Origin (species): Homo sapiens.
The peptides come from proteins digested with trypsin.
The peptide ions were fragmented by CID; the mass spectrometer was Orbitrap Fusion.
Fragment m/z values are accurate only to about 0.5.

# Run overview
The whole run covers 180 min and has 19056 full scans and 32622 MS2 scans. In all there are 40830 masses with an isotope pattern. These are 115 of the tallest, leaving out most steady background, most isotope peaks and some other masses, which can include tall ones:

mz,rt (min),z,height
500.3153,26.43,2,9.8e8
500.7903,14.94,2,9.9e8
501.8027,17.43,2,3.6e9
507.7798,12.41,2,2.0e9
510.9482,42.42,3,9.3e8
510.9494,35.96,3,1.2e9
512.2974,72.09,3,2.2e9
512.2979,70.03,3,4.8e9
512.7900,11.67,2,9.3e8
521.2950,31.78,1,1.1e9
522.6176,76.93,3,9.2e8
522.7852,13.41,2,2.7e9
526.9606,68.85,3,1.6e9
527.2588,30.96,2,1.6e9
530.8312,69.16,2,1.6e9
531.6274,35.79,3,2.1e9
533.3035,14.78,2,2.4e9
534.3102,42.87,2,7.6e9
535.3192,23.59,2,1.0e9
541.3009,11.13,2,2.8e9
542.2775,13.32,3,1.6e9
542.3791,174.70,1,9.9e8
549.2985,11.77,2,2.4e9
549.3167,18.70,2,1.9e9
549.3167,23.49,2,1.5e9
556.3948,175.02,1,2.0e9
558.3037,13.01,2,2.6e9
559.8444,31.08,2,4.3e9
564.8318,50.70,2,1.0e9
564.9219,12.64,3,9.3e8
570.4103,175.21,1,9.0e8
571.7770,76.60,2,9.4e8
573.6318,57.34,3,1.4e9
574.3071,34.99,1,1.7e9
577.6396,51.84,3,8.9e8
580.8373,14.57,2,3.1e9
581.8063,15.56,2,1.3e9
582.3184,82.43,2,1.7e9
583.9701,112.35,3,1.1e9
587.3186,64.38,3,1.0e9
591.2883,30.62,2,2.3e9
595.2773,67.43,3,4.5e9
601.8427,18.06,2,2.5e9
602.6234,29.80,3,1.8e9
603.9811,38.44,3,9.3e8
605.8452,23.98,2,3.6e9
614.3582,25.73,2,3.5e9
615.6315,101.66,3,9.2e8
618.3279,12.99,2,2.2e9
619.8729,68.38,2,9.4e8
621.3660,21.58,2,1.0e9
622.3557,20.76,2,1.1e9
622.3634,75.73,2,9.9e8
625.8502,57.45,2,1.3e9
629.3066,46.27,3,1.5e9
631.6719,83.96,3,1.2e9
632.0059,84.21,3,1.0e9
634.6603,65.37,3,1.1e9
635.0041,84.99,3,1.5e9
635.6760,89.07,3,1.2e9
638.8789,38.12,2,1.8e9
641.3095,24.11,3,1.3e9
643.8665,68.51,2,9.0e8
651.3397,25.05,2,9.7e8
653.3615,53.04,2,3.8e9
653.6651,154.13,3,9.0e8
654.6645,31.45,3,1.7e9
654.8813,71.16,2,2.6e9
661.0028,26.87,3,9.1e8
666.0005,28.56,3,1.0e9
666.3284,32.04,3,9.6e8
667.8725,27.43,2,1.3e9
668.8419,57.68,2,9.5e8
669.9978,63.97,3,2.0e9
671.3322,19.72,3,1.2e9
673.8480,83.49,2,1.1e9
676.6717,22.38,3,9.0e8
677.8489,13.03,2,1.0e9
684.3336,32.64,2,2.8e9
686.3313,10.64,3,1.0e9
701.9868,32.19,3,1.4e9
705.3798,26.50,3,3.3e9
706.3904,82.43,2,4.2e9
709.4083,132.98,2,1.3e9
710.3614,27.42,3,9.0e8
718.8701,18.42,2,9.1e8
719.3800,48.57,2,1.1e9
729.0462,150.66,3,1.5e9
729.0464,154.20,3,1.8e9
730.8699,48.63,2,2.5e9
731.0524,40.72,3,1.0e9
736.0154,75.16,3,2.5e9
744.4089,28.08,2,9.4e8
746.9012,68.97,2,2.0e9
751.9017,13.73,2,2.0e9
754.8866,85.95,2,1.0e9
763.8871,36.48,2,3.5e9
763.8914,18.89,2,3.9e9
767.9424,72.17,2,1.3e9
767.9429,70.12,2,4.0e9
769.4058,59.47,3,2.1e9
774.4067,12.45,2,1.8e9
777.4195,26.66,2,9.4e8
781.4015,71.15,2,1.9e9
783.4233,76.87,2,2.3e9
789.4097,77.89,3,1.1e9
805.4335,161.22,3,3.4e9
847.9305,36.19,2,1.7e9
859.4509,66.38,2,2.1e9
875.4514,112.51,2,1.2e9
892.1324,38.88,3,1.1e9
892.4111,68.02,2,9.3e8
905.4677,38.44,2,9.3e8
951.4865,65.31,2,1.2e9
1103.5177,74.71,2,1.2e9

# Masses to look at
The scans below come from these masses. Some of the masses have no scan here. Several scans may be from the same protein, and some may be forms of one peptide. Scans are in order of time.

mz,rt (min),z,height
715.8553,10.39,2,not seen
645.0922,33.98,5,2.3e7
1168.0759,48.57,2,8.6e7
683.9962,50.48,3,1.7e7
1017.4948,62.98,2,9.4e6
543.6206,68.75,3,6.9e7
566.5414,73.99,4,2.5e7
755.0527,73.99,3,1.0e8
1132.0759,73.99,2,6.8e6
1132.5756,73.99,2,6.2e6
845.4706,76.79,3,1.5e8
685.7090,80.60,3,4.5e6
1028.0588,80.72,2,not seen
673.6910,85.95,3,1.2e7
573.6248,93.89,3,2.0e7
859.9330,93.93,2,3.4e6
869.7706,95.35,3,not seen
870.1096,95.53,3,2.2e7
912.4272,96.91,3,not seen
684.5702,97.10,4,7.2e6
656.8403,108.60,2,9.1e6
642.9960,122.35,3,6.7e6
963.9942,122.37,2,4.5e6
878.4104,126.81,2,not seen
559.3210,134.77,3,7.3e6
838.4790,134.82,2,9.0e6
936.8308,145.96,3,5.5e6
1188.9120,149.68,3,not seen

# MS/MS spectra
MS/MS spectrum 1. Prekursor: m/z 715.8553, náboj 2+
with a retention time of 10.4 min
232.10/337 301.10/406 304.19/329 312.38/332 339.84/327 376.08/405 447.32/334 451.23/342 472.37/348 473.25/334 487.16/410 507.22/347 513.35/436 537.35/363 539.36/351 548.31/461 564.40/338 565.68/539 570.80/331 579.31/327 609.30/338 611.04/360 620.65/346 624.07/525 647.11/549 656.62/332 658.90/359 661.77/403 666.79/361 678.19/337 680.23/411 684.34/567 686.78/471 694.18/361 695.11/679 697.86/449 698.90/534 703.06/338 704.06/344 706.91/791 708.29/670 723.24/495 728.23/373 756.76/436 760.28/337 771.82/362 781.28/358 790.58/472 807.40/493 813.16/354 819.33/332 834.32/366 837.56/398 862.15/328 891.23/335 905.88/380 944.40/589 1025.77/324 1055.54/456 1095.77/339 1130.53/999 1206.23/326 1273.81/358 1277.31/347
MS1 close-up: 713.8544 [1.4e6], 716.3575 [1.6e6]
Peak assignments:
m/z 376.08: y1 +K(tmt)
m/z 447.32: y2 +A
m/z 548.31: y3 +T
m/z 708.29: y4 +C(cam)
m/z 807.40: y5 +V
m/z 944.40: y6 +H
m/z 537.35: y7 2+ +E
m/z 1130.53: y8 +G
m/z 301.10: b2 +HY
m/z 487.16: b4 +GE
m/z 723.24: b6 +HV
m/z 706.91: prec-H2O 2+
Suggested sequence: HYGEHVC(cam)TAK(tmt)
Match confidence: 0.99

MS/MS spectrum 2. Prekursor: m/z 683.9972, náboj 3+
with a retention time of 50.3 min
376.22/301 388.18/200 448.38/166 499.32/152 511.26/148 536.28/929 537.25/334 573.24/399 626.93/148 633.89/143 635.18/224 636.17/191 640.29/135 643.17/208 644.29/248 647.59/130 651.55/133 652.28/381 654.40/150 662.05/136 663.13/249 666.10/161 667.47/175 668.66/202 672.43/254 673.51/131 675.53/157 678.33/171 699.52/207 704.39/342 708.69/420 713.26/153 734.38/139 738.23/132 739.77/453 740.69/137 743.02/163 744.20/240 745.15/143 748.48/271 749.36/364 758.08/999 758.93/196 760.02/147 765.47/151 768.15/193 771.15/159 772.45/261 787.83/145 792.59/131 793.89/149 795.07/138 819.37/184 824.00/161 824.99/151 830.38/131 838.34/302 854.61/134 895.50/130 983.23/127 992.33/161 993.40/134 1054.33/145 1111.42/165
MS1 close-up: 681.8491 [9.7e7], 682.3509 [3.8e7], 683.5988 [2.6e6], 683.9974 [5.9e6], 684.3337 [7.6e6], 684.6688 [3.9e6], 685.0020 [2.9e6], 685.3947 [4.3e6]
Peak assignments:
m/z 376.22: y1 +K(tmt)
m/z 536.28: y2 +C(cam)
m/z 748.48: y4 +LV
m/z 895.50: y5 +M(ox)
m/z 448.38: y5 2+
m/z 749.36: y11 2+
m/z 708.69: b13 2+
m/z 758.08: b14 2+ +V
m/z 838.34: b15 2+ +C(cam)
m/z 640.29: a6
m/z 537.25: y2 iso1
Suggested sequence: SSEHINEGETAM(ox)LVC(cam)K(tmt)
Match confidence: 0.99

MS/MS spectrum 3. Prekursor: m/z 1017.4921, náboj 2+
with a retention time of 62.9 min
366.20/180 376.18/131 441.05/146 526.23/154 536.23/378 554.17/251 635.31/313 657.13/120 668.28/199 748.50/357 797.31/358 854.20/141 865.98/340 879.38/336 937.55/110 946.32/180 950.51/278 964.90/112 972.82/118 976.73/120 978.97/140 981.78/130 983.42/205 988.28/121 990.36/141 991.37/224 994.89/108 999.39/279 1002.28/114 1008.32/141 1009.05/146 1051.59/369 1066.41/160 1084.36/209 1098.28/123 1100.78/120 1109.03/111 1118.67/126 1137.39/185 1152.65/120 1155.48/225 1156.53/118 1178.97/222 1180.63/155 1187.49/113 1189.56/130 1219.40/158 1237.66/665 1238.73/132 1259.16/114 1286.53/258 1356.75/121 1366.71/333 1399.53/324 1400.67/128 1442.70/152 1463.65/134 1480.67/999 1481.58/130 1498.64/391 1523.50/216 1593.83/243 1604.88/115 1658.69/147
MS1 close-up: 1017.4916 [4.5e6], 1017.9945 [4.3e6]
Relative to scan 2, the neutral mass is about 16.00 Da lighter. Recurring here: that scan's y1, y2 and y4. Shifted by that mass: that scan's y5 to 879.38.
Peak assignments:
m/z 376.18: y1 +K(tmt)
m/z 536.23: y2 +C(cam)
m/z 635.31: y3 +V
m/z 748.50: y4 +L
m/z 879.38: y5 +M
m/z 950.51: y6 +A
m/z 1051.59: y7 +T
m/z 1180.63: y8 +E
m/z 1237.66: y9 +G
m/z 1366.71: y10 +E
m/z 1480.67: y11 +N
m/z 1593.83: y12 +I
m/z 865.98: y13 2+ +H
m/z 441.05: b4
m/z 554.17: b5 +I
m/z 668.28: b6 +N
m/z 797.31: b7 +E
m/z 854.20: b8 +G
m/z 983.42: b9 +E
m/z 1084.36: b10 +T
m/z 1155.48: b11 +A
m/z 1286.53: b12 +M
m/z 1399.53: b13 +L
m/z 1498.64: b14 +V
m/z 1658.69: b15 +C(cam)
m/z 1463.65: y11-NH3
m/z 1066.41: b10-H2O
m/z 1137.39: b11-H2O
m/z 526.23: a5
m/z 1008.32: prec-H2O 2+
m/z 1156.53: b11 iso1
m/z 1238.73: y9 iso1
m/z 1400.67: b13 iso1
m/z 1481.58: y11 iso1
Suggested sequence: SSEHINEGETAMLVC(cam)K(tmt)
Match confidence: 0.99

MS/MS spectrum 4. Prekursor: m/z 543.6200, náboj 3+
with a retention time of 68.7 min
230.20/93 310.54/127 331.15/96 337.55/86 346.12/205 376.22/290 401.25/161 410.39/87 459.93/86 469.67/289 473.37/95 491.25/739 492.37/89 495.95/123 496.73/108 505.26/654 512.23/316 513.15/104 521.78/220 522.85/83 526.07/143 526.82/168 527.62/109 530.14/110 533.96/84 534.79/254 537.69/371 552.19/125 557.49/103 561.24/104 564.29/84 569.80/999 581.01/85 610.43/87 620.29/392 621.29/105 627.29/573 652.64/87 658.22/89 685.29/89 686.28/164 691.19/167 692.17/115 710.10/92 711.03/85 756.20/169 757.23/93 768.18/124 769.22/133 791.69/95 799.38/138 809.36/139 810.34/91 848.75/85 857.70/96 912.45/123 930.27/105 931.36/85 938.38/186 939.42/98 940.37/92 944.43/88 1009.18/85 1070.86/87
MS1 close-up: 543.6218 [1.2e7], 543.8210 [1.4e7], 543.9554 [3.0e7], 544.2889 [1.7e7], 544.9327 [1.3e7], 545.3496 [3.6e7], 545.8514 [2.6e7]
Peak assignments:
m/z 376.22: y1 +K(tmt)
m/z 491.25: y2 +D
m/z 620.29: y3 +E
m/z 691.19: y4 +A
m/z 552.19: y8 2+
m/z 809.36: b8
m/z 938.38: b9 +E
m/z 469.67: b9 2+
m/z 505.26: b10 2+ +A
m/z 569.80: b11 2+ +E
m/z 627.29: b12 2+ +D
m/z 537.69: prec-H2O 3+
m/z 492.37: y2 iso1
m/z 621.29: y3 iso1
m/z 810.34: b8 iso1
m/z 939.42: b9 iso1
Suggested sequence: AHFGLPSVEAEDK(tmt)
Match confidence: 0.99

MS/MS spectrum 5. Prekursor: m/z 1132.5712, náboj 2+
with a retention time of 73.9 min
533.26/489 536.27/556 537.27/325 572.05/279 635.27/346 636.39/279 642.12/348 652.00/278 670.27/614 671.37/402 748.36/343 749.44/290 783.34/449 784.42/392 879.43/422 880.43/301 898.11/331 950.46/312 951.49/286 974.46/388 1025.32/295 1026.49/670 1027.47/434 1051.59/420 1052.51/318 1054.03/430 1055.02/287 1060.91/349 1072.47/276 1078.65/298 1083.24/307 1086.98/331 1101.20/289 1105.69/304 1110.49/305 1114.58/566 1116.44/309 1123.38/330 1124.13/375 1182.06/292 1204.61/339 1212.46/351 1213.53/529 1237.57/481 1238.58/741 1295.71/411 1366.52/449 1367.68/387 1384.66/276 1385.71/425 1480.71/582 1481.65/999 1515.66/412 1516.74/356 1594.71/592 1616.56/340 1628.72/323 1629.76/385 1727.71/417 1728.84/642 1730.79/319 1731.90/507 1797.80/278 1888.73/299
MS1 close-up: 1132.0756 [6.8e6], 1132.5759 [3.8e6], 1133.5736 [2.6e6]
Relative to scan 3, this peptide measures about 230.16 Da heavier. Shared peaks include that scan's y2, y3, y4, y5, y6, y7, y9 and y10. Shifted by that mass: scan 3's b9 to 1213.53, b11 to 1385.71, b13 to 1629.76, b14 to 1728.84, b15 to 1888.73.
Peak assignments:
m/z 536.27: y2 +C(cam)K(tmt)
m/z 635.27: y3 +V
m/z 748.36: y4 +L
m/z 879.43: y5 +M
m/z 950.46: y6 +A
m/z 1051.59: y7 +T
m/z 1237.57: y9 +GE
m/z 1366.52: y10 +E
m/z 1481.65: y11 +N(deam)
m/z 1594.71: y12 +I
m/z 1731.90: y13 +H
m/z 974.46: y15 2+ +SE
m/z 533.26: b3 +(tmt)-SSE
m/z 670.27: b4 +H
m/z 783.34: b5 +I
m/z 1213.53: b9
m/z 1385.71: b11 +TA
m/z 1629.76: b13 +ML
m/z 1728.84: b14 +V
m/z 1888.73: b15 +C(cam)
m/z 1123.38: prec-H2O 2+
m/z 880.43: y5 iso1
m/z 1052.51: y7 iso1
m/z 1367.68: y10 iso1
Suggested sequence: (tmt)-SSEHIN(deam)EGETAMLVC(cam)K(tmt)
Match confidence: 0.65

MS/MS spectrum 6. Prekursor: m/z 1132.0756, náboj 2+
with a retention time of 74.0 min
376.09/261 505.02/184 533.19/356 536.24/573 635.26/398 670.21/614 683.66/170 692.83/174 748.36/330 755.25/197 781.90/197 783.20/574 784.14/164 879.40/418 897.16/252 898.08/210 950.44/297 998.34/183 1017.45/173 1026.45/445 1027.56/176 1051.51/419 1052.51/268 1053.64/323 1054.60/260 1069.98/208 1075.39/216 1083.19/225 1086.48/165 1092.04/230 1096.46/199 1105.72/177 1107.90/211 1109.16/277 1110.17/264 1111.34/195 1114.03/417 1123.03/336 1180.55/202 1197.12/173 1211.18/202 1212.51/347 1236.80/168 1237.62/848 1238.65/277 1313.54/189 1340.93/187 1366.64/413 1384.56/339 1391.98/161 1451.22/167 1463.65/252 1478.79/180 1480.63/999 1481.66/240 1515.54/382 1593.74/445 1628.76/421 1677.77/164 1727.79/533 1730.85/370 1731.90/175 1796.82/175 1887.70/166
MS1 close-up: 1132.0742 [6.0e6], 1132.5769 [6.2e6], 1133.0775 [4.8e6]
Against scan 3, this peptide measures about 229.17 Da heavier. Recurring here: that scan's y5, y6, y7, y8, y9, y10, y11 and y12. Shifted by that mass: scan 3's b4 to 670.21, b5 to 783.20, b7 to 1026.45, b9 to 1212.51, b10 to 1313.54.
Peak assignments:
m/z 536.24: y2 +C(cam)K(tmt)
m/z 635.26: y3 +V
m/z 748.36: y4 +L
m/z 879.40: y5 +M
m/z 950.44: y6 +A
m/z 1051.51: y7 +T
m/z 1180.55: y8 +E
m/z 1237.62: y9 +G
m/z 1366.64: y10 +E
m/z 1480.63: y11 +N
m/z 1593.74: y12 +I
m/z 1730.85: y13 +H
m/z 533.19: b3 +(tmt)-SSE
m/z 670.21: b4 +H
m/z 783.20: b5 +I
m/z 1026.45: b7 +NE
m/z 1212.51: b9 +GE
m/z 1313.54: b10 +T
m/z 1384.56: b11 +A
m/z 692.83: b11 2+
m/z 1515.54: b12 +M
m/z 1628.76: b13 +L
m/z 1727.79: b14 +V
m/z 1887.70: b15 +C(cam)
m/z 1463.65: y11-NH3
m/z 755.25: a5
m/z 998.34: a7
m/z 376.09: a2 or y1
m/z 1123.03: prec-H2O 2+
m/z 784.14: b5 iso1
m/z 1027.56: b7 iso1
m/z 1052.51: y7 iso1
m/z 1238.65: y9 iso1
m/z 1481.66: y11 iso1
m/z 1731.90: y13 iso1
Suggested sequence: (tmt)-SSEHINEGETAMLVC(cam)K(tmt)
Match confidence: 0.99

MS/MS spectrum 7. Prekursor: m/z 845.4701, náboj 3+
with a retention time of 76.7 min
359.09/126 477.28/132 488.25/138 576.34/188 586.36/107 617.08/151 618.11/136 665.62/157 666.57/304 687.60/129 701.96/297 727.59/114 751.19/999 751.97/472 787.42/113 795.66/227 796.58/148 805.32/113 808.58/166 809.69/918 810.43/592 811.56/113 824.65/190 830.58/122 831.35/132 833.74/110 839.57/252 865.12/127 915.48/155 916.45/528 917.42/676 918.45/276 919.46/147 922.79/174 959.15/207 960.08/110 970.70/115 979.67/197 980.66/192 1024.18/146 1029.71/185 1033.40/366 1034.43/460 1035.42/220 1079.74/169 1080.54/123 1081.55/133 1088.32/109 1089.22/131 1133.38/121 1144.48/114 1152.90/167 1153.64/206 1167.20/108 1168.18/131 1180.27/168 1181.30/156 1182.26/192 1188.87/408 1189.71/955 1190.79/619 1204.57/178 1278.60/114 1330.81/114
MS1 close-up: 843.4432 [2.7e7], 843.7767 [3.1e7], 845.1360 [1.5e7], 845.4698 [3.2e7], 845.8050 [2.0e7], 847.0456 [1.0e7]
Peak assignments:
m/z 477.28: y2 +TK(tmt)
m/z 576.34: y3 +V
m/z 916.45: y6 +PNE
m/z 1330.81: y8 +GK(tmt)
m/z 751.19: y10 2+ +VA
m/z 808.58: y11 2+ +D
m/z 865.12: y12 2+ +I
m/z 959.15: y14 2+ +TS
m/z 1088.32: y16 2+ +EE
m/z 359.09: b1 +(tmt)-E
m/z 488.25: b2 +E
m/z 617.08: b3 +E
m/z 805.32: b5 +TS
m/z 1033.40: b7 +ID
m/z 809.69: b11 2+
m/z 915.48: b13 2+ +PN
m/z 979.67: b14 2+ +E
m/z 1079.74: b16 2+ +VT
Suggested sequence: (tmt)-EEETSIDVAGK(tmt)PNEVTK(tmt) isolated at M+1
Match confidence: 0.85

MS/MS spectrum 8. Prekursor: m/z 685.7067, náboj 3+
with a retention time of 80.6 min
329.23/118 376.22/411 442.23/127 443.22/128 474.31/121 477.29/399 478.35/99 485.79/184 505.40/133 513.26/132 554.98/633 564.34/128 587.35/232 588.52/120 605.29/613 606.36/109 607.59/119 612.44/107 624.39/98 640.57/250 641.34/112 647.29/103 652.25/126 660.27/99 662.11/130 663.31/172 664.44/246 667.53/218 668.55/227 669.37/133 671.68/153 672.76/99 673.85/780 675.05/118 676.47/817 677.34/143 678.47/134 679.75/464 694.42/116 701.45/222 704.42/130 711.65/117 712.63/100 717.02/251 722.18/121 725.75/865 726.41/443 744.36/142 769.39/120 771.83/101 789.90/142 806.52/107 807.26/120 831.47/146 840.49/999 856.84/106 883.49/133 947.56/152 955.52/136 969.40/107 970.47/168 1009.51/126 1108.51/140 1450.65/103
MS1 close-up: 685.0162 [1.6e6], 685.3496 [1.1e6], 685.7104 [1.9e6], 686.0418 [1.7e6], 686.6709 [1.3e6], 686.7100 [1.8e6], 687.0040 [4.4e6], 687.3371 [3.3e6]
Peak assignments:
m/z 376.22: y1 +K(tmt)
m/z 477.29: y2 +T
m/z 605.29: y3 +Q
m/z 704.42: y4 +V
m/z 947.56: y7 +GDA
m/z 474.31: y7 2+
m/z 329.23: b1 +(tmt)-V
m/z 652.25: b4 +PEP
m/z 1009.51: b7 +NEN
m/z 505.40: b7 2+
m/z 1108.51: b8 +V
m/z 554.98: b8 2+
m/z 676.47: b11 2+ +GDA
m/z 1450.65: b12 +V
m/z 725.75: b12 2+
m/z 789.90: b13 2+ +Q
m/z 840.49: b14 2+ +T
m/z 587.35: y3-H2O
m/z 667.53: b11-H2O 2+
m/z 717.02: b12-H2O 2+
m/z 831.47: b14-H2O 2+
m/z 624.39: a4
m/z 679.75: prec-H2O 3+
m/z 478.35: y2 iso1
m/z 588.52: y3-H2O iso1
m/z 606.36: y3 iso1
Suggested sequence: (tmt)-VPEPNENVGDAVQTK(tmt)
Match confidence: 0.99

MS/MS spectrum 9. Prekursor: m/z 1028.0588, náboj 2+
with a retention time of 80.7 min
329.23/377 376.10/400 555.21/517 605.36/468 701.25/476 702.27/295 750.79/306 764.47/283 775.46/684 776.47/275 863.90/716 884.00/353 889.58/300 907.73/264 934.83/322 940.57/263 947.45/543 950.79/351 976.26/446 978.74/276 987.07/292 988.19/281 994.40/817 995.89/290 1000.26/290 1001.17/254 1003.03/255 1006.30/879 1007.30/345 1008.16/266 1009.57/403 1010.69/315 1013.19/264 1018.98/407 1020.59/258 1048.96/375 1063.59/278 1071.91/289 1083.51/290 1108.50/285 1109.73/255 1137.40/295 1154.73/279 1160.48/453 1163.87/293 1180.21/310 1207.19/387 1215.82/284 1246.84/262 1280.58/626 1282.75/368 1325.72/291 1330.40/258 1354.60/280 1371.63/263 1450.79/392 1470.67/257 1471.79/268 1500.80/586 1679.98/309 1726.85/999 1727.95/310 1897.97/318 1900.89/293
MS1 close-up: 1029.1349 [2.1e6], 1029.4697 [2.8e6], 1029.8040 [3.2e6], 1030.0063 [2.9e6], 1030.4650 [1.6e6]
The same neutral mass as scan 8, at another charge and at about the same time. The peaks in common include that scan's b1, b7, b8, b12, y1, y3 and y7.
Peak assignments:
m/z 376.10: y1 +K(tmt)
m/z 605.36: y3 +QT
m/z 775.46: y5 +AV
m/z 947.45: y7 +GD
m/z 1160.48: y9 +NV
m/z 1500.80: y12 +PNE
m/z 750.79: y12 2+
m/z 1726.85: y14 +PE
m/z 863.90: y14 2+
m/z 329.23: b1 +(tmt)-V
m/z 555.21: b3 +PE
m/z 1009.57: b7
m/z 1108.50: b8 +V
m/z 1280.58: b10 +GD
m/z 1450.79: b12 +AV
m/z 1679.98: b14 +QT
m/z 1018.98: prec-H2O 2+
m/z 776.47: y5 iso1
m/z 1010.69: b7 iso1
m/z 1727.95: y14 iso1
Suggested sequence: (tmt)-VPEPNENVGDAVQTK(tmt)
Match confidence: 0.99

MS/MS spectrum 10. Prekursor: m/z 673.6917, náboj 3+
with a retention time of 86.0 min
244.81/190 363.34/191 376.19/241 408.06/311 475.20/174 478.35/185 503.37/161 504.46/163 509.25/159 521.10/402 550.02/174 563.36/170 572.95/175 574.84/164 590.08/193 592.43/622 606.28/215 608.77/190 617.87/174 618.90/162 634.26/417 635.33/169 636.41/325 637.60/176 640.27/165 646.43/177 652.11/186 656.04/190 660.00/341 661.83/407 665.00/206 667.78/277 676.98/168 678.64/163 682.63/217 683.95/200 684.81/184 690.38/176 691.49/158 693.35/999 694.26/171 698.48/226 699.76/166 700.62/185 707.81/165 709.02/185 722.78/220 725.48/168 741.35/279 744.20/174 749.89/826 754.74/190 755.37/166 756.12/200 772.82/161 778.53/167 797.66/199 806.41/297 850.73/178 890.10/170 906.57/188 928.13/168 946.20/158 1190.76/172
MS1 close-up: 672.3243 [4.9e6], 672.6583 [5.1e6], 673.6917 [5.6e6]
Peak assignments:
m/z 376.19: y1 +K(tmt)
m/z 475.20: y2 +V
m/z 725.48: y4 +HI
m/z 363.34: y4 2+
m/z 478.35: y6 2+ +TE
m/z 636.41: y9 2+ +SQT
m/z 693.35: y10 2+ +N
m/z 749.89: y11 2+ +I
m/z 806.41: y12 2+ +L
m/z 592.43: y13 3+ +Y
m/z 244.81: b2 +DE
m/z 408.06: b3 +Y
m/z 521.10: b4 +L
m/z 634.26: b5 +I
m/z 772.82: b13 2+
m/z 667.78: prec-H2O 3+
m/z 635.33: b5 iso1
Suggested sequence: DEYLINSQTTEHIVK(tmt)
Match confidence: 0.99

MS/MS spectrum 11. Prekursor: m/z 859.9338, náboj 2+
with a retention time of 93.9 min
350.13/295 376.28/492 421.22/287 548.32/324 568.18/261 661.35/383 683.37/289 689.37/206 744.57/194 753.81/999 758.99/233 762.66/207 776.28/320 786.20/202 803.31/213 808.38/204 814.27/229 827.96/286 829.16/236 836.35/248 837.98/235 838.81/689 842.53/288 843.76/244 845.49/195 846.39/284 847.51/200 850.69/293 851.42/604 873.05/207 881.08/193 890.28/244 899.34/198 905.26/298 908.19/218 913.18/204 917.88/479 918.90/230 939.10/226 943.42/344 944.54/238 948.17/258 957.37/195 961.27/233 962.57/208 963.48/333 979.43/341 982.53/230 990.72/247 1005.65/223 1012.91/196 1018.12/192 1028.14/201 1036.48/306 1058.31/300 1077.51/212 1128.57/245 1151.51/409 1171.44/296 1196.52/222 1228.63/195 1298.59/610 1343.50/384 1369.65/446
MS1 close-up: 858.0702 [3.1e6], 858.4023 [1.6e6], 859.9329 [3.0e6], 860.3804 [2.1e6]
Peak assignments:
m/z 376.28: y1 +K(tmt)
m/z 548.32: y3 +GD
m/z 661.35: y4 +L
m/z 776.28: y5 +D
m/z 1036.48: y7 +ME
m/z 1151.51: y8 +D
m/z 1298.59: y9 +F
m/z 1369.65: y10 +A
m/z 753.81: y11 2+ +H
m/z 350.13: b3 +IVH
m/z 421.22: b4 +A
m/z 568.18: b5 +F
m/z 683.37: b6 +D
m/z 814.27: b7 +M
m/z 943.42: b8 +E
m/z 1058.31: b9 +D
m/z 1171.44: b10 +L
m/z 1228.63: b11 +G
m/z 1343.50: b12 +D
m/z 944.54: b8 iso1
Suggested sequence: IVHAFDMEDLGDK(tmt)
Match confidence: 0.99

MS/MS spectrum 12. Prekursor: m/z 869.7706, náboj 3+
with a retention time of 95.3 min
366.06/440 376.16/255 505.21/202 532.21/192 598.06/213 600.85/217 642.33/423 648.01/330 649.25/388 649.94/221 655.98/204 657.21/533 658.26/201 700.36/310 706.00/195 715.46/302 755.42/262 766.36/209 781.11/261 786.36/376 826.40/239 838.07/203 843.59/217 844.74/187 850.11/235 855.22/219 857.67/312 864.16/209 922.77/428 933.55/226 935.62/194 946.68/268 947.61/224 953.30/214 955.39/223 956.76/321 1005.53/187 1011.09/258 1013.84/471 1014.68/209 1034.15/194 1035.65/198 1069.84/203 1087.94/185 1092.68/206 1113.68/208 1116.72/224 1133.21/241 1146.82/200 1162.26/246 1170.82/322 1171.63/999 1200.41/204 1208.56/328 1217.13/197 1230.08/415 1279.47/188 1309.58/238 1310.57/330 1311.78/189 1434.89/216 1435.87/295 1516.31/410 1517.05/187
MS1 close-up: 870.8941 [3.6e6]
Peak assignments:
m/z 376.16: y1 +K(tmt)
m/z 505.21: y2 +E
m/z 642.33: y3 +H
m/z 755.42: y4 +I
m/z 1113.68: y7 +TQE
m/z 600.85: y8 2+ +S
m/z 700.36: y10 2+ +AQ
m/z 838.07: y12 2+ +C(cam)D
m/z 715.46: b5
m/z 786.36: b6 +A
m/z 933.55: b7 +F
m/z 1208.56: b9 +C(cam)D
m/z 1279.47: b10 +A
m/z 1116.72: b18 2+
m/z 655.98: y9-H2O 2+
Suggested sequence: (tmt)-DVATVAFC(cam)DAQSTQEIHEK(tmt)
Match confidence: 0.99

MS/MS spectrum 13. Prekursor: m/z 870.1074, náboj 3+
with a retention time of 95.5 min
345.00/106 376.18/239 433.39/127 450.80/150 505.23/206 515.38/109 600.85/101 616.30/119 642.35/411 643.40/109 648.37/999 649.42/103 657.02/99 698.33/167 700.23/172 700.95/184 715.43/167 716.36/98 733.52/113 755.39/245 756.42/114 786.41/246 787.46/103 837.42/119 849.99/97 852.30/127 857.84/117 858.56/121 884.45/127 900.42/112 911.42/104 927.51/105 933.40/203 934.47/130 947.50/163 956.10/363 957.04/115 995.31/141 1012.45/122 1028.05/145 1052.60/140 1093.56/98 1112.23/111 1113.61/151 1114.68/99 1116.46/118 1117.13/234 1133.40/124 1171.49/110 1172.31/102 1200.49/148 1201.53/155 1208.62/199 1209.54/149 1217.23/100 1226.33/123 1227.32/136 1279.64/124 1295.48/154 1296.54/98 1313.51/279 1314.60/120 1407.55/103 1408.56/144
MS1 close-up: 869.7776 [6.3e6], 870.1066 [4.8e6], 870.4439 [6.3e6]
Peak assignments:
m/z 376.18: y1 +K(tmt)
m/z 505.23: y2 +E
m/z 642.35: y3 +H
m/z 755.39: y4 +I
m/z 884.45: y5 +E
m/z 1012.45: y6 +Q
m/z 1113.61: y7 +T
m/z 1200.49: y8 +S
m/z 600.85: y8 2+
m/z 700.23: y10 2+ +AQ
m/z 911.42: y13 2+ +FC(cam)D
m/z 515.38: b3 +(tmt)-DVA
m/z 616.30: b4 +T
m/z 715.43: b5 +V
m/z 786.41: b6 +A
m/z 933.40: b7 +F
m/z 1093.56: b8 +C(cam)
m/z 1208.62: b9 +D
m/z 1279.64: b10 +A
m/z 1407.55: b11 +Q
m/z 1116.46: b18 2+
m/z 643.40: y3 iso1
m/z 716.36: b5 iso1
m/z 756.42: y4 iso1
m/z 787.46: b6 iso1
m/z 934.47: b7 iso1
m/z 1114.68: y7 iso1
m/z 1209.54: b9 iso1
Suggested sequence: (tmt)-DVATVAFC(cam)DAQSTQEIHEK(tmt) isolated at M+1
Match confidence: 0.80
Other contenders: (tmt)-DVATVAFC(cam)DAQ(deam)STQEIHEK(tmt) (0.05)
A deamidated peptide is hard to tell from a heavier isotope of the unmodified one.

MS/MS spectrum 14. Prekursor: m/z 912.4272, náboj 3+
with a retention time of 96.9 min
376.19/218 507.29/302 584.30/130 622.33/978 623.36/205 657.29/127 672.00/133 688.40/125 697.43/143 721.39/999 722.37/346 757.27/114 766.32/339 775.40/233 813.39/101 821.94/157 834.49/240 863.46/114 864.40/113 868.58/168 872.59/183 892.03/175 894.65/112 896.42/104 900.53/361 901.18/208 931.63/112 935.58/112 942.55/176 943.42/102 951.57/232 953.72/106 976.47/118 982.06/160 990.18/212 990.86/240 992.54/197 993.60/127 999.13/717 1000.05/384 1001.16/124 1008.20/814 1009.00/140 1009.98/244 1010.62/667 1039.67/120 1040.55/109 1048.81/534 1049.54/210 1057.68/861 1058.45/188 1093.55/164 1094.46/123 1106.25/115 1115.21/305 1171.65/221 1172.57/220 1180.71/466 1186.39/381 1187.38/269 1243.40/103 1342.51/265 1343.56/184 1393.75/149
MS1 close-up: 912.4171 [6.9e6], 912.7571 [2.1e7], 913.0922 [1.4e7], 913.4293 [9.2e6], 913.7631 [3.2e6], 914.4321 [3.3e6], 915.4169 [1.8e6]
Peak assignments:
m/z 376.19: y1 +K(tmt)
m/z 507.29: y2 +M
m/z 622.33: y3 +D
m/z 721.39: y4 +V
m/z 834.49: y5 +L
m/z 935.58: y6 +T
m/z 992.54: y7 +G
m/z 1093.55: y8 +T
m/z 1393.75: y11 +NGE
m/z 697.43: y11 2+
m/z 775.40: y13 2+ +GV
m/z 868.58: y14 2+ +W
m/z 1186.39: b9
m/z 1243.40: b10 +G
m/z 1342.51: b11 +V
m/z 672.00: b11 2+
m/z 757.27: b13 2+ +NG
m/z 821.94: b14 2+ +E
m/z 872.59: b15 2+ +T
m/z 901.18: b16 2+ +G
m/z 951.57: b17 2+ +T
m/z 1008.20: b18 2+ +L
m/z 1057.68: b19 2+ +V
m/z 1115.21: b20 2+ +D
m/z 1180.71: b21 2+ +M
m/z 863.46: b15-H2O 2+
m/z 892.03: b16-H2O 2+
m/z 942.55: b17-H2O 2+
m/z 999.13: b18-H2O 2+
m/z 1171.65: b21-H2O 2+
m/z 623.36: y3 iso1
m/z 722.37: y4 iso1
m/z 993.60: y7 iso1
m/z 1094.46: y8 iso1
m/z 1187.38: b9 iso1
m/z 1343.56: b11 iso1
Suggested sequence: HTQENC(cam)ETWGVNGETGTLVDMK(tmt)
Match confidence: 0.99

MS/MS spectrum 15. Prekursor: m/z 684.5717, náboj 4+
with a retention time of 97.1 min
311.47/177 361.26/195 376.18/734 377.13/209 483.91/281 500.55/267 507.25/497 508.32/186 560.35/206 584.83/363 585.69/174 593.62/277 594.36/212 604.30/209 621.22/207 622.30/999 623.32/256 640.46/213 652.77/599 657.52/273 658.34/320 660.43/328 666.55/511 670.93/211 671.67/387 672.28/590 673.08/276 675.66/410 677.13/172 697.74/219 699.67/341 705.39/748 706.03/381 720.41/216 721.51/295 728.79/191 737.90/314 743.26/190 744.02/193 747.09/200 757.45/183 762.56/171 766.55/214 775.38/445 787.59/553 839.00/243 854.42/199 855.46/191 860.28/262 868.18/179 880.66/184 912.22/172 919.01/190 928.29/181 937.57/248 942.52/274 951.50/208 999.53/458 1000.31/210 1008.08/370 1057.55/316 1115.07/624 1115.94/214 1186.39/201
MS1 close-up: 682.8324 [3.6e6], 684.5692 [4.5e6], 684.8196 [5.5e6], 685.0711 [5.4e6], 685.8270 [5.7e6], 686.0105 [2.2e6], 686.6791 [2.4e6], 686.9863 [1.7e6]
Same neutral mass as scan 14, in a different charge state and at about the same time. Shared peaks include scan 14's b19 2+, b20 2+, y1, y2, y3, y4, y11 2+ and y13 2+.
Peak assignments:
m/z 376.18: y1 +K(tmt)
m/z 507.25: y2 +M
m/z 622.30: y3 +D
m/z 721.51: y4 +V
m/z 361.26: y4 2+
m/z 640.46: y10 2+
m/z 697.74: y11 2+ +N
m/z 747.09: y12 2+ +V
m/z 775.38: y13 2+ +G
m/z 919.01: y15 2+ +TW
m/z 500.55: b8 2+
m/z 1186.39: b9 +W
m/z 593.62: b9 2+
m/z 671.67: b11 2+ +GV
m/z 728.79: b12 2+ +N
m/z 757.45: b13 2+ +G
m/z 951.50: b17 2+
m/z 1008.08: b18 2+ +L
m/z 1057.55: b19 2+ +V
m/z 1115.07: b20 2+ +D
m/z 604.30: y3-H2O
m/z 942.52: b17-H2O 2+
m/z 377.13: y1 iso1
m/z 508.32: y2 iso1
m/z 623.32: y3 iso1
Suggested sequence: HTQENC(cam)ETWGVNGETGTLVDMK(tmt)
Match confidence: 0.99

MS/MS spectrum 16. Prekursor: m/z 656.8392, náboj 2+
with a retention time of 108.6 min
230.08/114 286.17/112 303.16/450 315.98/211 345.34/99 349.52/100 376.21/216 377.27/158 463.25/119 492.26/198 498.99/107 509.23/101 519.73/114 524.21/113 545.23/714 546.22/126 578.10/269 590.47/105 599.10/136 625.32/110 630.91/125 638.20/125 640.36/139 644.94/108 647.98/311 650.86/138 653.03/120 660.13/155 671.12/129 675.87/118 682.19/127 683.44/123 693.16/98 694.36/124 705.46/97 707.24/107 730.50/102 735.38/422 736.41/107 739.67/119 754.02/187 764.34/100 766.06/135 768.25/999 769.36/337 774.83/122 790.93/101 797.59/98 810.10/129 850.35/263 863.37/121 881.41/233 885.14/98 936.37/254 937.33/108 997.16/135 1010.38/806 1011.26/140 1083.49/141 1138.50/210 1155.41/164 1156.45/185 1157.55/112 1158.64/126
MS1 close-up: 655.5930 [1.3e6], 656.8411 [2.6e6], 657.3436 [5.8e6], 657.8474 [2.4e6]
Peak assignments:
m/z 303.16: y2 +QR
m/z 545.23: y4 +LE
m/z 660.13: y5 +D
m/z 936.37: y7 +FE
m/z 524.21: b2 +(tmt)-FF
m/z 768.25: b4 +ED
m/z 881.41: b5 +L
m/z 1010.38: b6 +E
m/z 1138.50: b7 +Q
m/z 863.37: b5-H2O
m/z 625.32: a3
m/z 647.98: prec-H2O 2+
m/z 546.22: y4 iso1
m/z 769.36: b4 iso1
m/z 937.33: y7 iso1
m/z 1011.26: b6 iso1
Suggested sequence: (tmt)-FFEDLEQR
Match confidence: 0.99

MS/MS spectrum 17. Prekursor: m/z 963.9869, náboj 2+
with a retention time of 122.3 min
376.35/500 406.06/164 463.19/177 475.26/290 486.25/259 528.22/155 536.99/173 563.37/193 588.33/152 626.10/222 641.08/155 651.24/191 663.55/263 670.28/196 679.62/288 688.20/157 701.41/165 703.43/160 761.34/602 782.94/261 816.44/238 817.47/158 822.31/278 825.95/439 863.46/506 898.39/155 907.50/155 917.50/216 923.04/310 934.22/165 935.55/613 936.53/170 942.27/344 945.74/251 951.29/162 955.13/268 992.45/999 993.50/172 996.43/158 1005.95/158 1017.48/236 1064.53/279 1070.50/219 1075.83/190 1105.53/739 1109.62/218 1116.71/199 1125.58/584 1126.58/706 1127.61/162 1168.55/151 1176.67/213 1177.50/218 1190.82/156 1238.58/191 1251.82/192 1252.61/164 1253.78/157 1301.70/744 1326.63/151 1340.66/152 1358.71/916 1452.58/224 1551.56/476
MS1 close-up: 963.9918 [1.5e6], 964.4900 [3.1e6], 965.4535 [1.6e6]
Peak assignments:
m/z 376.35: y1 +K(tmt)
m/z 475.26: y2 +V
m/z 588.33: y3 +I
m/z 703.43: y4 +D
m/z 863.46: y5 +C(cam)
m/z 992.45: y6 +E
m/z 1105.53: y7 +I
m/z 1301.70: y9 +PV
m/z 651.24: y9 2+
m/z 1358.71: y10 +G
m/z 761.34: y11 2+ +Y
m/z 825.95: y12 2+ +E
m/z 406.06: b3 +FEE
m/z 626.10: b5 +YG
m/z 822.31: b7 +PV
m/z 935.55: b8 +I
m/z 1064.53: b9 +E
m/z 1452.58: b12 +C(cam)DI
m/z 1551.56: b13 +V
m/z 1340.66: y10-H2O
m/z 917.50: b8-H2O
m/z 955.13: prec-H2O 2+
m/z 936.53: b8 iso1
m/z 993.50: y6 iso1
Suggested sequence: FEEYGPVIEC(cam)DIVK(tmt)
Match confidence: 0.99

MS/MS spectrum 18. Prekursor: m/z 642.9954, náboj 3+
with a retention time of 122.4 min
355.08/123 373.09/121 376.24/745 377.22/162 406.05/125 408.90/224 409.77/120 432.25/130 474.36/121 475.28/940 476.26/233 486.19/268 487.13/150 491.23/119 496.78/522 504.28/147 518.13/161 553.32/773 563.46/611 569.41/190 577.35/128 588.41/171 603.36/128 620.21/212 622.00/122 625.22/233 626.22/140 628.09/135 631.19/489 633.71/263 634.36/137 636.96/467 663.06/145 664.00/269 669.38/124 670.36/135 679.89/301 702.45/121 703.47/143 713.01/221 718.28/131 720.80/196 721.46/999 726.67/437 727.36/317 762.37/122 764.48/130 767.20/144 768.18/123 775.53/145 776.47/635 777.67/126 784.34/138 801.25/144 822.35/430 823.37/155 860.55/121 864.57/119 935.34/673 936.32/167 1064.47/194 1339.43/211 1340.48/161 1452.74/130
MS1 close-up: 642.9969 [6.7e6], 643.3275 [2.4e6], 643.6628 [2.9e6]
The same neutral mass as scan 17, in a different charge state and at about the same time. Shared peaks include that scan's b7, b8, b9, b12, y1, y2, y3 and y4.
Peak assignments:
m/z 376.24: y1 +K(tmt)
m/z 475.28: y2 +V
m/z 588.41: y3 +I
m/z 703.47: y4 +D
m/z 432.25: y5 2+ +C(cam)
m/z 496.78: y6 2+ +E
m/z 553.32: y7 2+ +I
m/z 679.89: y10 2+ +GPV
m/z 406.05: b3 +FEE
m/z 822.35: b7
m/z 935.34: b8 +I
m/z 1064.47: b9 +E
m/z 1339.43: b11 +C(cam)D
m/z 670.36: b11 2+
m/z 1452.74: b12 +I
m/z 726.67: b12 2+
m/z 776.47: b13 2+ +V
m/z 636.96: prec-H2O 3+
m/z 377.22: y1 iso1
m/z 476.26: y2 iso1
m/z 823.37: b7 iso1
m/z 936.32: b8 iso1
m/z 1340.48: b11 iso1
Suggested sequence: FEEYGPVIEC(cam)DIVK(tmt)
Match confidence: 0.99

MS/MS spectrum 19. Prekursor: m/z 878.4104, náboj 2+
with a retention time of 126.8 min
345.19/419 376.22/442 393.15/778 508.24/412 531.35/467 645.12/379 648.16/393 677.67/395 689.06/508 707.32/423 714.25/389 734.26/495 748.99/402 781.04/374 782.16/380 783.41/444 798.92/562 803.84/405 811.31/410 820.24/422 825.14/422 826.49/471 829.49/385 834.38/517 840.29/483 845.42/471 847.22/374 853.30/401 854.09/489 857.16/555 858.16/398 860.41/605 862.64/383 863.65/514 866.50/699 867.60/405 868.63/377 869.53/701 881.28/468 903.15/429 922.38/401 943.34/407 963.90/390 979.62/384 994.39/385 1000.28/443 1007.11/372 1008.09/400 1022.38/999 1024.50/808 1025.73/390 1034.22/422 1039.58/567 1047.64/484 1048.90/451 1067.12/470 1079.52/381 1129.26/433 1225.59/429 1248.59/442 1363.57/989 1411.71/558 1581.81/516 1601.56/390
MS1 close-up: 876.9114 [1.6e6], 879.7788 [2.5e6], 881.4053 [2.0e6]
Peak assignments:
m/z 393.15: y3 +FAR
m/z 508.24: y4 +D
m/z 734.26: y6 +PE
m/z 881.28: y7 +F
m/z 1225.59: y10 +TGW
m/z 1411.71: y12 +GE
m/z 345.19: b1 +(tmt)-D
m/z 531.35: b3 +GE
m/z 689.06: b5 +TG
m/z 1022.38: b7 +WF
m/z 1248.59: b9 +PE
m/z 1363.57: b10 +D
m/z 1581.81: b12 +FA
m/z 869.53: prec-H2O 2+
Suggested sequence: (tmt)-DGETGWFPEDFAR
Match confidence: 0.99

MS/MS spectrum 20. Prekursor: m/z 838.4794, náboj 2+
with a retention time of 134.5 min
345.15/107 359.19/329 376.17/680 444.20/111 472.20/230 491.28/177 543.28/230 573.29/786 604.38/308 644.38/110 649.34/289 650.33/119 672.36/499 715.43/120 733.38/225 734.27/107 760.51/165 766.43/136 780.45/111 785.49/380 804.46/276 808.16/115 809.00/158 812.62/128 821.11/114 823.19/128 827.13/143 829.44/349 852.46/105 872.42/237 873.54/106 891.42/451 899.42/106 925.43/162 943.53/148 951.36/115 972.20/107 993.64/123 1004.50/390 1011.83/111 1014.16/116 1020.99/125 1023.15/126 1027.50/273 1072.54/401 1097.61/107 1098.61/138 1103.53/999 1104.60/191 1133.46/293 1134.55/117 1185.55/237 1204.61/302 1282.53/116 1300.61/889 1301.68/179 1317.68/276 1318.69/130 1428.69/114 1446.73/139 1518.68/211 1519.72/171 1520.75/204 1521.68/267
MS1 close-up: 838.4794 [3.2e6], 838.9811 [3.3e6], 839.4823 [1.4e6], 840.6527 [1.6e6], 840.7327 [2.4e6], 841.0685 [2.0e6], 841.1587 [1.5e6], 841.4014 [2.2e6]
Peak assignments:
m/z 376.17: y1 +K(tmt)
m/z 491.28: y2 +D
m/z 604.38: y3 +L
m/z 733.38: y4 +E
m/z 804.46: y5 +A
m/z 891.42: y6 +S
m/z 1004.50: y7 +L
m/z 1133.46: y8 +E
m/z 1204.61: y9 +A
m/z 1317.68: y10 +L
m/z 359.19: b1 +(tmt)-E
m/z 472.20: b2 +L
m/z 543.28: b3 +A
m/z 672.36: b4 +E
m/z 785.49: b5 +L
m/z 872.42: b6 +S
m/z 943.53: b7 +A
m/z 1072.54: b8 +E
m/z 1185.55: b9 +L
m/z 1300.61: b10 +D
m/z 925.43: b7-H2O
m/z 1282.53: b10-H2O
m/z 444.20: a2
m/z 644.38: a4
m/z 829.44: prec-H2O 2+
m/z 734.27: y4 iso1
m/z 873.54: b6 iso1
m/z 1134.55: y8 iso1
m/z 1301.68: b10 iso1
m/z 1318.69: y10 iso1
Suggested sequence: (tmt)-ELAELSAELDK(tmt)
Match confidence: 0.99

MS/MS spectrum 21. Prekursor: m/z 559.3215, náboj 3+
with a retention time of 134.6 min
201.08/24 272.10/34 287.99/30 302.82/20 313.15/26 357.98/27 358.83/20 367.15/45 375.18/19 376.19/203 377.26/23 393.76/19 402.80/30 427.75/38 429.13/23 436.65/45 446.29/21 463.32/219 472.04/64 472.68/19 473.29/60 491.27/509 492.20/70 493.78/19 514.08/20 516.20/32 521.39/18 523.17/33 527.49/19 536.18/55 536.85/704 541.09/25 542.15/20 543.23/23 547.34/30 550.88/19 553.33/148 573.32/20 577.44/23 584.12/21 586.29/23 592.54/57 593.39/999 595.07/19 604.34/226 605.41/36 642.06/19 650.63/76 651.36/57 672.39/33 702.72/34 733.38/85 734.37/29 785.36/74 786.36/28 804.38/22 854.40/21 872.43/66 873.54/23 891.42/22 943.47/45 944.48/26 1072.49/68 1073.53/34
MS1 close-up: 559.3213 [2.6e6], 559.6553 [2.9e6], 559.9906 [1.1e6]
The same neutral mass as scan 20, at another charge and at about the same time. Shared peaks include scan 20's b7, b8, y1, y2, y3, y4, y5 and y6.
Peak assignments:
m/z 376.19: y1 +K(tmt)
m/z 491.27: y2 +D
m/z 604.34: y3 +L
m/z 733.38: y4 +E
m/z 367.15: y4 2+
m/z 804.38: y5 +A
m/z 402.80: y5 2+
m/z 891.42: y6 +S
m/z 446.29: y6 2+
m/z 543.23: b3 +(tmt)-ELA
m/z 672.39: b4 +E
m/z 785.36: b5 +L
m/z 872.43: b6 +S
m/z 436.65: b6 2+
m/z 943.47: b7 +A
m/z 1072.49: b8 +E
m/z 536.85: b8 2+
m/z 593.39: b9 2+ +L
m/z 586.29: y3-H2O
m/z 854.40: b6-H2O
m/z 463.32: b7-H2O 2+
m/z 553.33: prec-H2O 3+
m/z 377.26: y1 iso1
m/z 492.20: y2 iso1
m/z 605.41: y3 iso1
m/z 734.37: y4 iso1
m/z 873.54: b6 iso1
m/z 944.48: b7 iso1
m/z 1073.53: b8 iso1
Suggested sequence: (tmt)-ELAELSAELDK(tmt)
Match confidence: 0.99

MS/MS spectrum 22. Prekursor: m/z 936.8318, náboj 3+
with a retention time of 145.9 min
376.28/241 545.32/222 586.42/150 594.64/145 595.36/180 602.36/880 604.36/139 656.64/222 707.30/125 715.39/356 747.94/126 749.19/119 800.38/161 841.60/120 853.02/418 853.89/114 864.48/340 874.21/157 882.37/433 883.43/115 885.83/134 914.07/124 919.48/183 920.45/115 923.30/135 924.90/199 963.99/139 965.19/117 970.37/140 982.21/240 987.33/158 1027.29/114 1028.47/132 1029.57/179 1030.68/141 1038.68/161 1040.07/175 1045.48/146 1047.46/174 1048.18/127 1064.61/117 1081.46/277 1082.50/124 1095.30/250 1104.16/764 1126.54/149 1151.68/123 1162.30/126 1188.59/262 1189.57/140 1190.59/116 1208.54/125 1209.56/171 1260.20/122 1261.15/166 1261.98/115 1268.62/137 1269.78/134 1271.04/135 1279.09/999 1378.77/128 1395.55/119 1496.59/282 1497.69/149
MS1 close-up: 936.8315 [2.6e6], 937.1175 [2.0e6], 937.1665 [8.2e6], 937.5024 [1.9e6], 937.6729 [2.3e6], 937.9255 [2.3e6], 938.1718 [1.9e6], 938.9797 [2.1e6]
Peak assignments:
m/z 376.28: y1 +K(tmt)
m/z 602.36: y3 +PE
m/z 715.39: y4 +L
m/z 1029.57: y7 +NSL
m/z 800.38: y13 2+
m/z 864.48: y14 2+ +Q
m/z 914.07: y15 2+ +V
m/z 970.37: y16 2+ +L
m/z 1027.29: y17 2+ +L
m/z 1268.62: y21 2+
m/z 1081.46: b10
m/z 1209.56: b11 +Q
m/z 1395.55: b13 +DA
m/z 1496.59: b14 +T
m/z 1047.46: b20 2+
m/z 1104.16: b21 2+ +L
m/z 1038.68: b20-H2O 2+
m/z 1030.68: y7 iso1
m/z 1082.50: b10 iso1
m/z 1497.69: b14 iso1
Suggested sequence: NSAPEQELLVQDATPVSNSLLPEK(tmt)
Match confidence: 0.99

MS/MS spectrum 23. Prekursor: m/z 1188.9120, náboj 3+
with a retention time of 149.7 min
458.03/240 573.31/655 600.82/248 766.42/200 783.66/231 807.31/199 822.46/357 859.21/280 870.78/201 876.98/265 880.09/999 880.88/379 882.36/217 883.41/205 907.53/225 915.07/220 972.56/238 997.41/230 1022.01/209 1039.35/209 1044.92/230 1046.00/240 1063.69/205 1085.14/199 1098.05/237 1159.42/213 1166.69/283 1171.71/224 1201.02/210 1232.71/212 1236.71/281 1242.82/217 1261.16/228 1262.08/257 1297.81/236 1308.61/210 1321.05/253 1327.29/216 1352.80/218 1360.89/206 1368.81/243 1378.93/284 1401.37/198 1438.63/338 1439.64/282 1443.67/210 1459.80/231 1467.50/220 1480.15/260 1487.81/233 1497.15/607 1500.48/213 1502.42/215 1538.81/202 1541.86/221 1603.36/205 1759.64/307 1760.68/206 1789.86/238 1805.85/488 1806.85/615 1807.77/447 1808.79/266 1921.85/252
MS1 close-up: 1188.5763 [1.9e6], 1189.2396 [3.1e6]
Peak assignments:
m/z 859.21: y8
m/z 972.56: y9 +I
m/z 1438.63: y13
m/z 1805.85: y17
m/z 1603.36: y29 2+
m/z 458.03: b2 +(tmt)-EV
m/z 573.31: b3 +D
m/z 882.36: b6 +PLV
m/z 1159.42: b8 +YN
m/z 822.46: b12 2+
m/z 880.09: b13 2+ +D
m/z 1063.69: b17 2+
m/z 1085.14: y20-H2O 2+
m/z 1098.05: b18-H2O 2+
m/z 1439.64: y13 iso1
m/z 1806.85: y17 iso1
Suggested sequence: (tmt)-EVDPLVYNMSHEDPGNVSYSEIGGLSEQIR isolated at M+1
Match confidence: 0.80

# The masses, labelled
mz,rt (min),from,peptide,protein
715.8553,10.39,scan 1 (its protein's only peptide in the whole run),HYGEHVC(cam)TAK(tmt),MYBBP1A (rests on one peptide)
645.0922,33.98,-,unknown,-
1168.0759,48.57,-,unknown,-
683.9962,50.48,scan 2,SSEHINEGETAM(ox)LVC(cam)K(tmt),BSG
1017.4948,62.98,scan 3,SSEHINEGETAMLVC(cam)K(tmt),BSG
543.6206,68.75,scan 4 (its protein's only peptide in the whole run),AHFGLPSVEAEDK(tmt),AP1M1 (rests on one peptide)
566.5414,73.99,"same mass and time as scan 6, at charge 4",(tmt)-SSEHINEGETAMLVC(cam)K(tmt),BSG
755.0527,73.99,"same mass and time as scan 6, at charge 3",(tmt)-SSEHINEGETAMLVC(cam)K(tmt),BSG
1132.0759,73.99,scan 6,(tmt)-SSEHINEGETAMLVC(cam)K(tmt),BSG
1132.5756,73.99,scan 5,(tmt)-SSEHIN(deam)EGETAMLVC(cam)K(tmt) (uncertain),"BSG, if the peptide is right"
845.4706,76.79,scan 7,(tmt)-EEETSIDVAGK(tmt)PNEVTK(tmt) isolated at M+1,SLC16A1
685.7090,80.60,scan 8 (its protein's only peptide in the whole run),(tmt)-VPEPNENVGDAVQTK(tmt),POGZ (rests on one peptide)
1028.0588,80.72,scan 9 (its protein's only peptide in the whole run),(tmt)-VPEPNENVGDAVQTK(tmt),POGZ (rests on one peptide)
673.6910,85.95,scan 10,DEYLINSQTTEHIVK(tmt),IARS2
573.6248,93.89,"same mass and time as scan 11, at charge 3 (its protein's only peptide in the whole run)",IVHAFDMEDLGDK(tmt),CISD1 (rests on one peptide)
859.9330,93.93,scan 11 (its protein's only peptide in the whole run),IVHAFDMEDLGDK(tmt),CISD1 (rests on one peptide)
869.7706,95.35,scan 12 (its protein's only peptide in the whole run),(tmt)-DVATVAFC(cam)DAQSTQEIHEK(tmt),CTBP1 (rests on one peptide)
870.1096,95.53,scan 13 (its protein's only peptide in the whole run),(tmt)-DVATVAFC(cam)DAQSTQEIHEK(tmt) isolated at M+1 (uncertain),CTBP1 (rests on one peptide)
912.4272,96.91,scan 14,HTQENC(cam)ETWGVNGETGTLVDMK(tmt),CCT3
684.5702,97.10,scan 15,HTQENC(cam)ETWGVNGETGTLVDMK(tmt),CCT3
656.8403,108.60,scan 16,(tmt)-FFEDLEQR,ARHGEF16
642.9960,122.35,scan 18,FEEYGPVIEC(cam)DIVK(tmt),RBM4 (or a close relative)
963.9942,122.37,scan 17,FEEYGPVIEC(cam)DIVK(tmt),RBM4 (or a close relative)
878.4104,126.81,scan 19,(tmt)-DGETGWFPEDFAR,ARHGEF16
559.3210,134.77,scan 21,(tmt)-ELAELSAELDK(tmt),SORBS3
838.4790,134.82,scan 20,(tmt)-ELAELSAELDK(tmt),SORBS3
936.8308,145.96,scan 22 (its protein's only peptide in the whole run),NSAPEQELLVQDATPVSNSLLPEK(tmt),GFOD1 (rests on one peptide)
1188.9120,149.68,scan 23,(tmt)-EVDPLVYNMSHEDPGNVSYSEIGGLSEQIR isolated at M+1 (uncertain),"PSMC6, if the peptide is right"

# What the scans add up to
- Scans 16 and 19: 2 peptides of Rho guanine nucleotide exchange factor 16 (ARHGEF16, Q5VV41). These scans cover residues 342-349 and 673-685 of its 709 residues.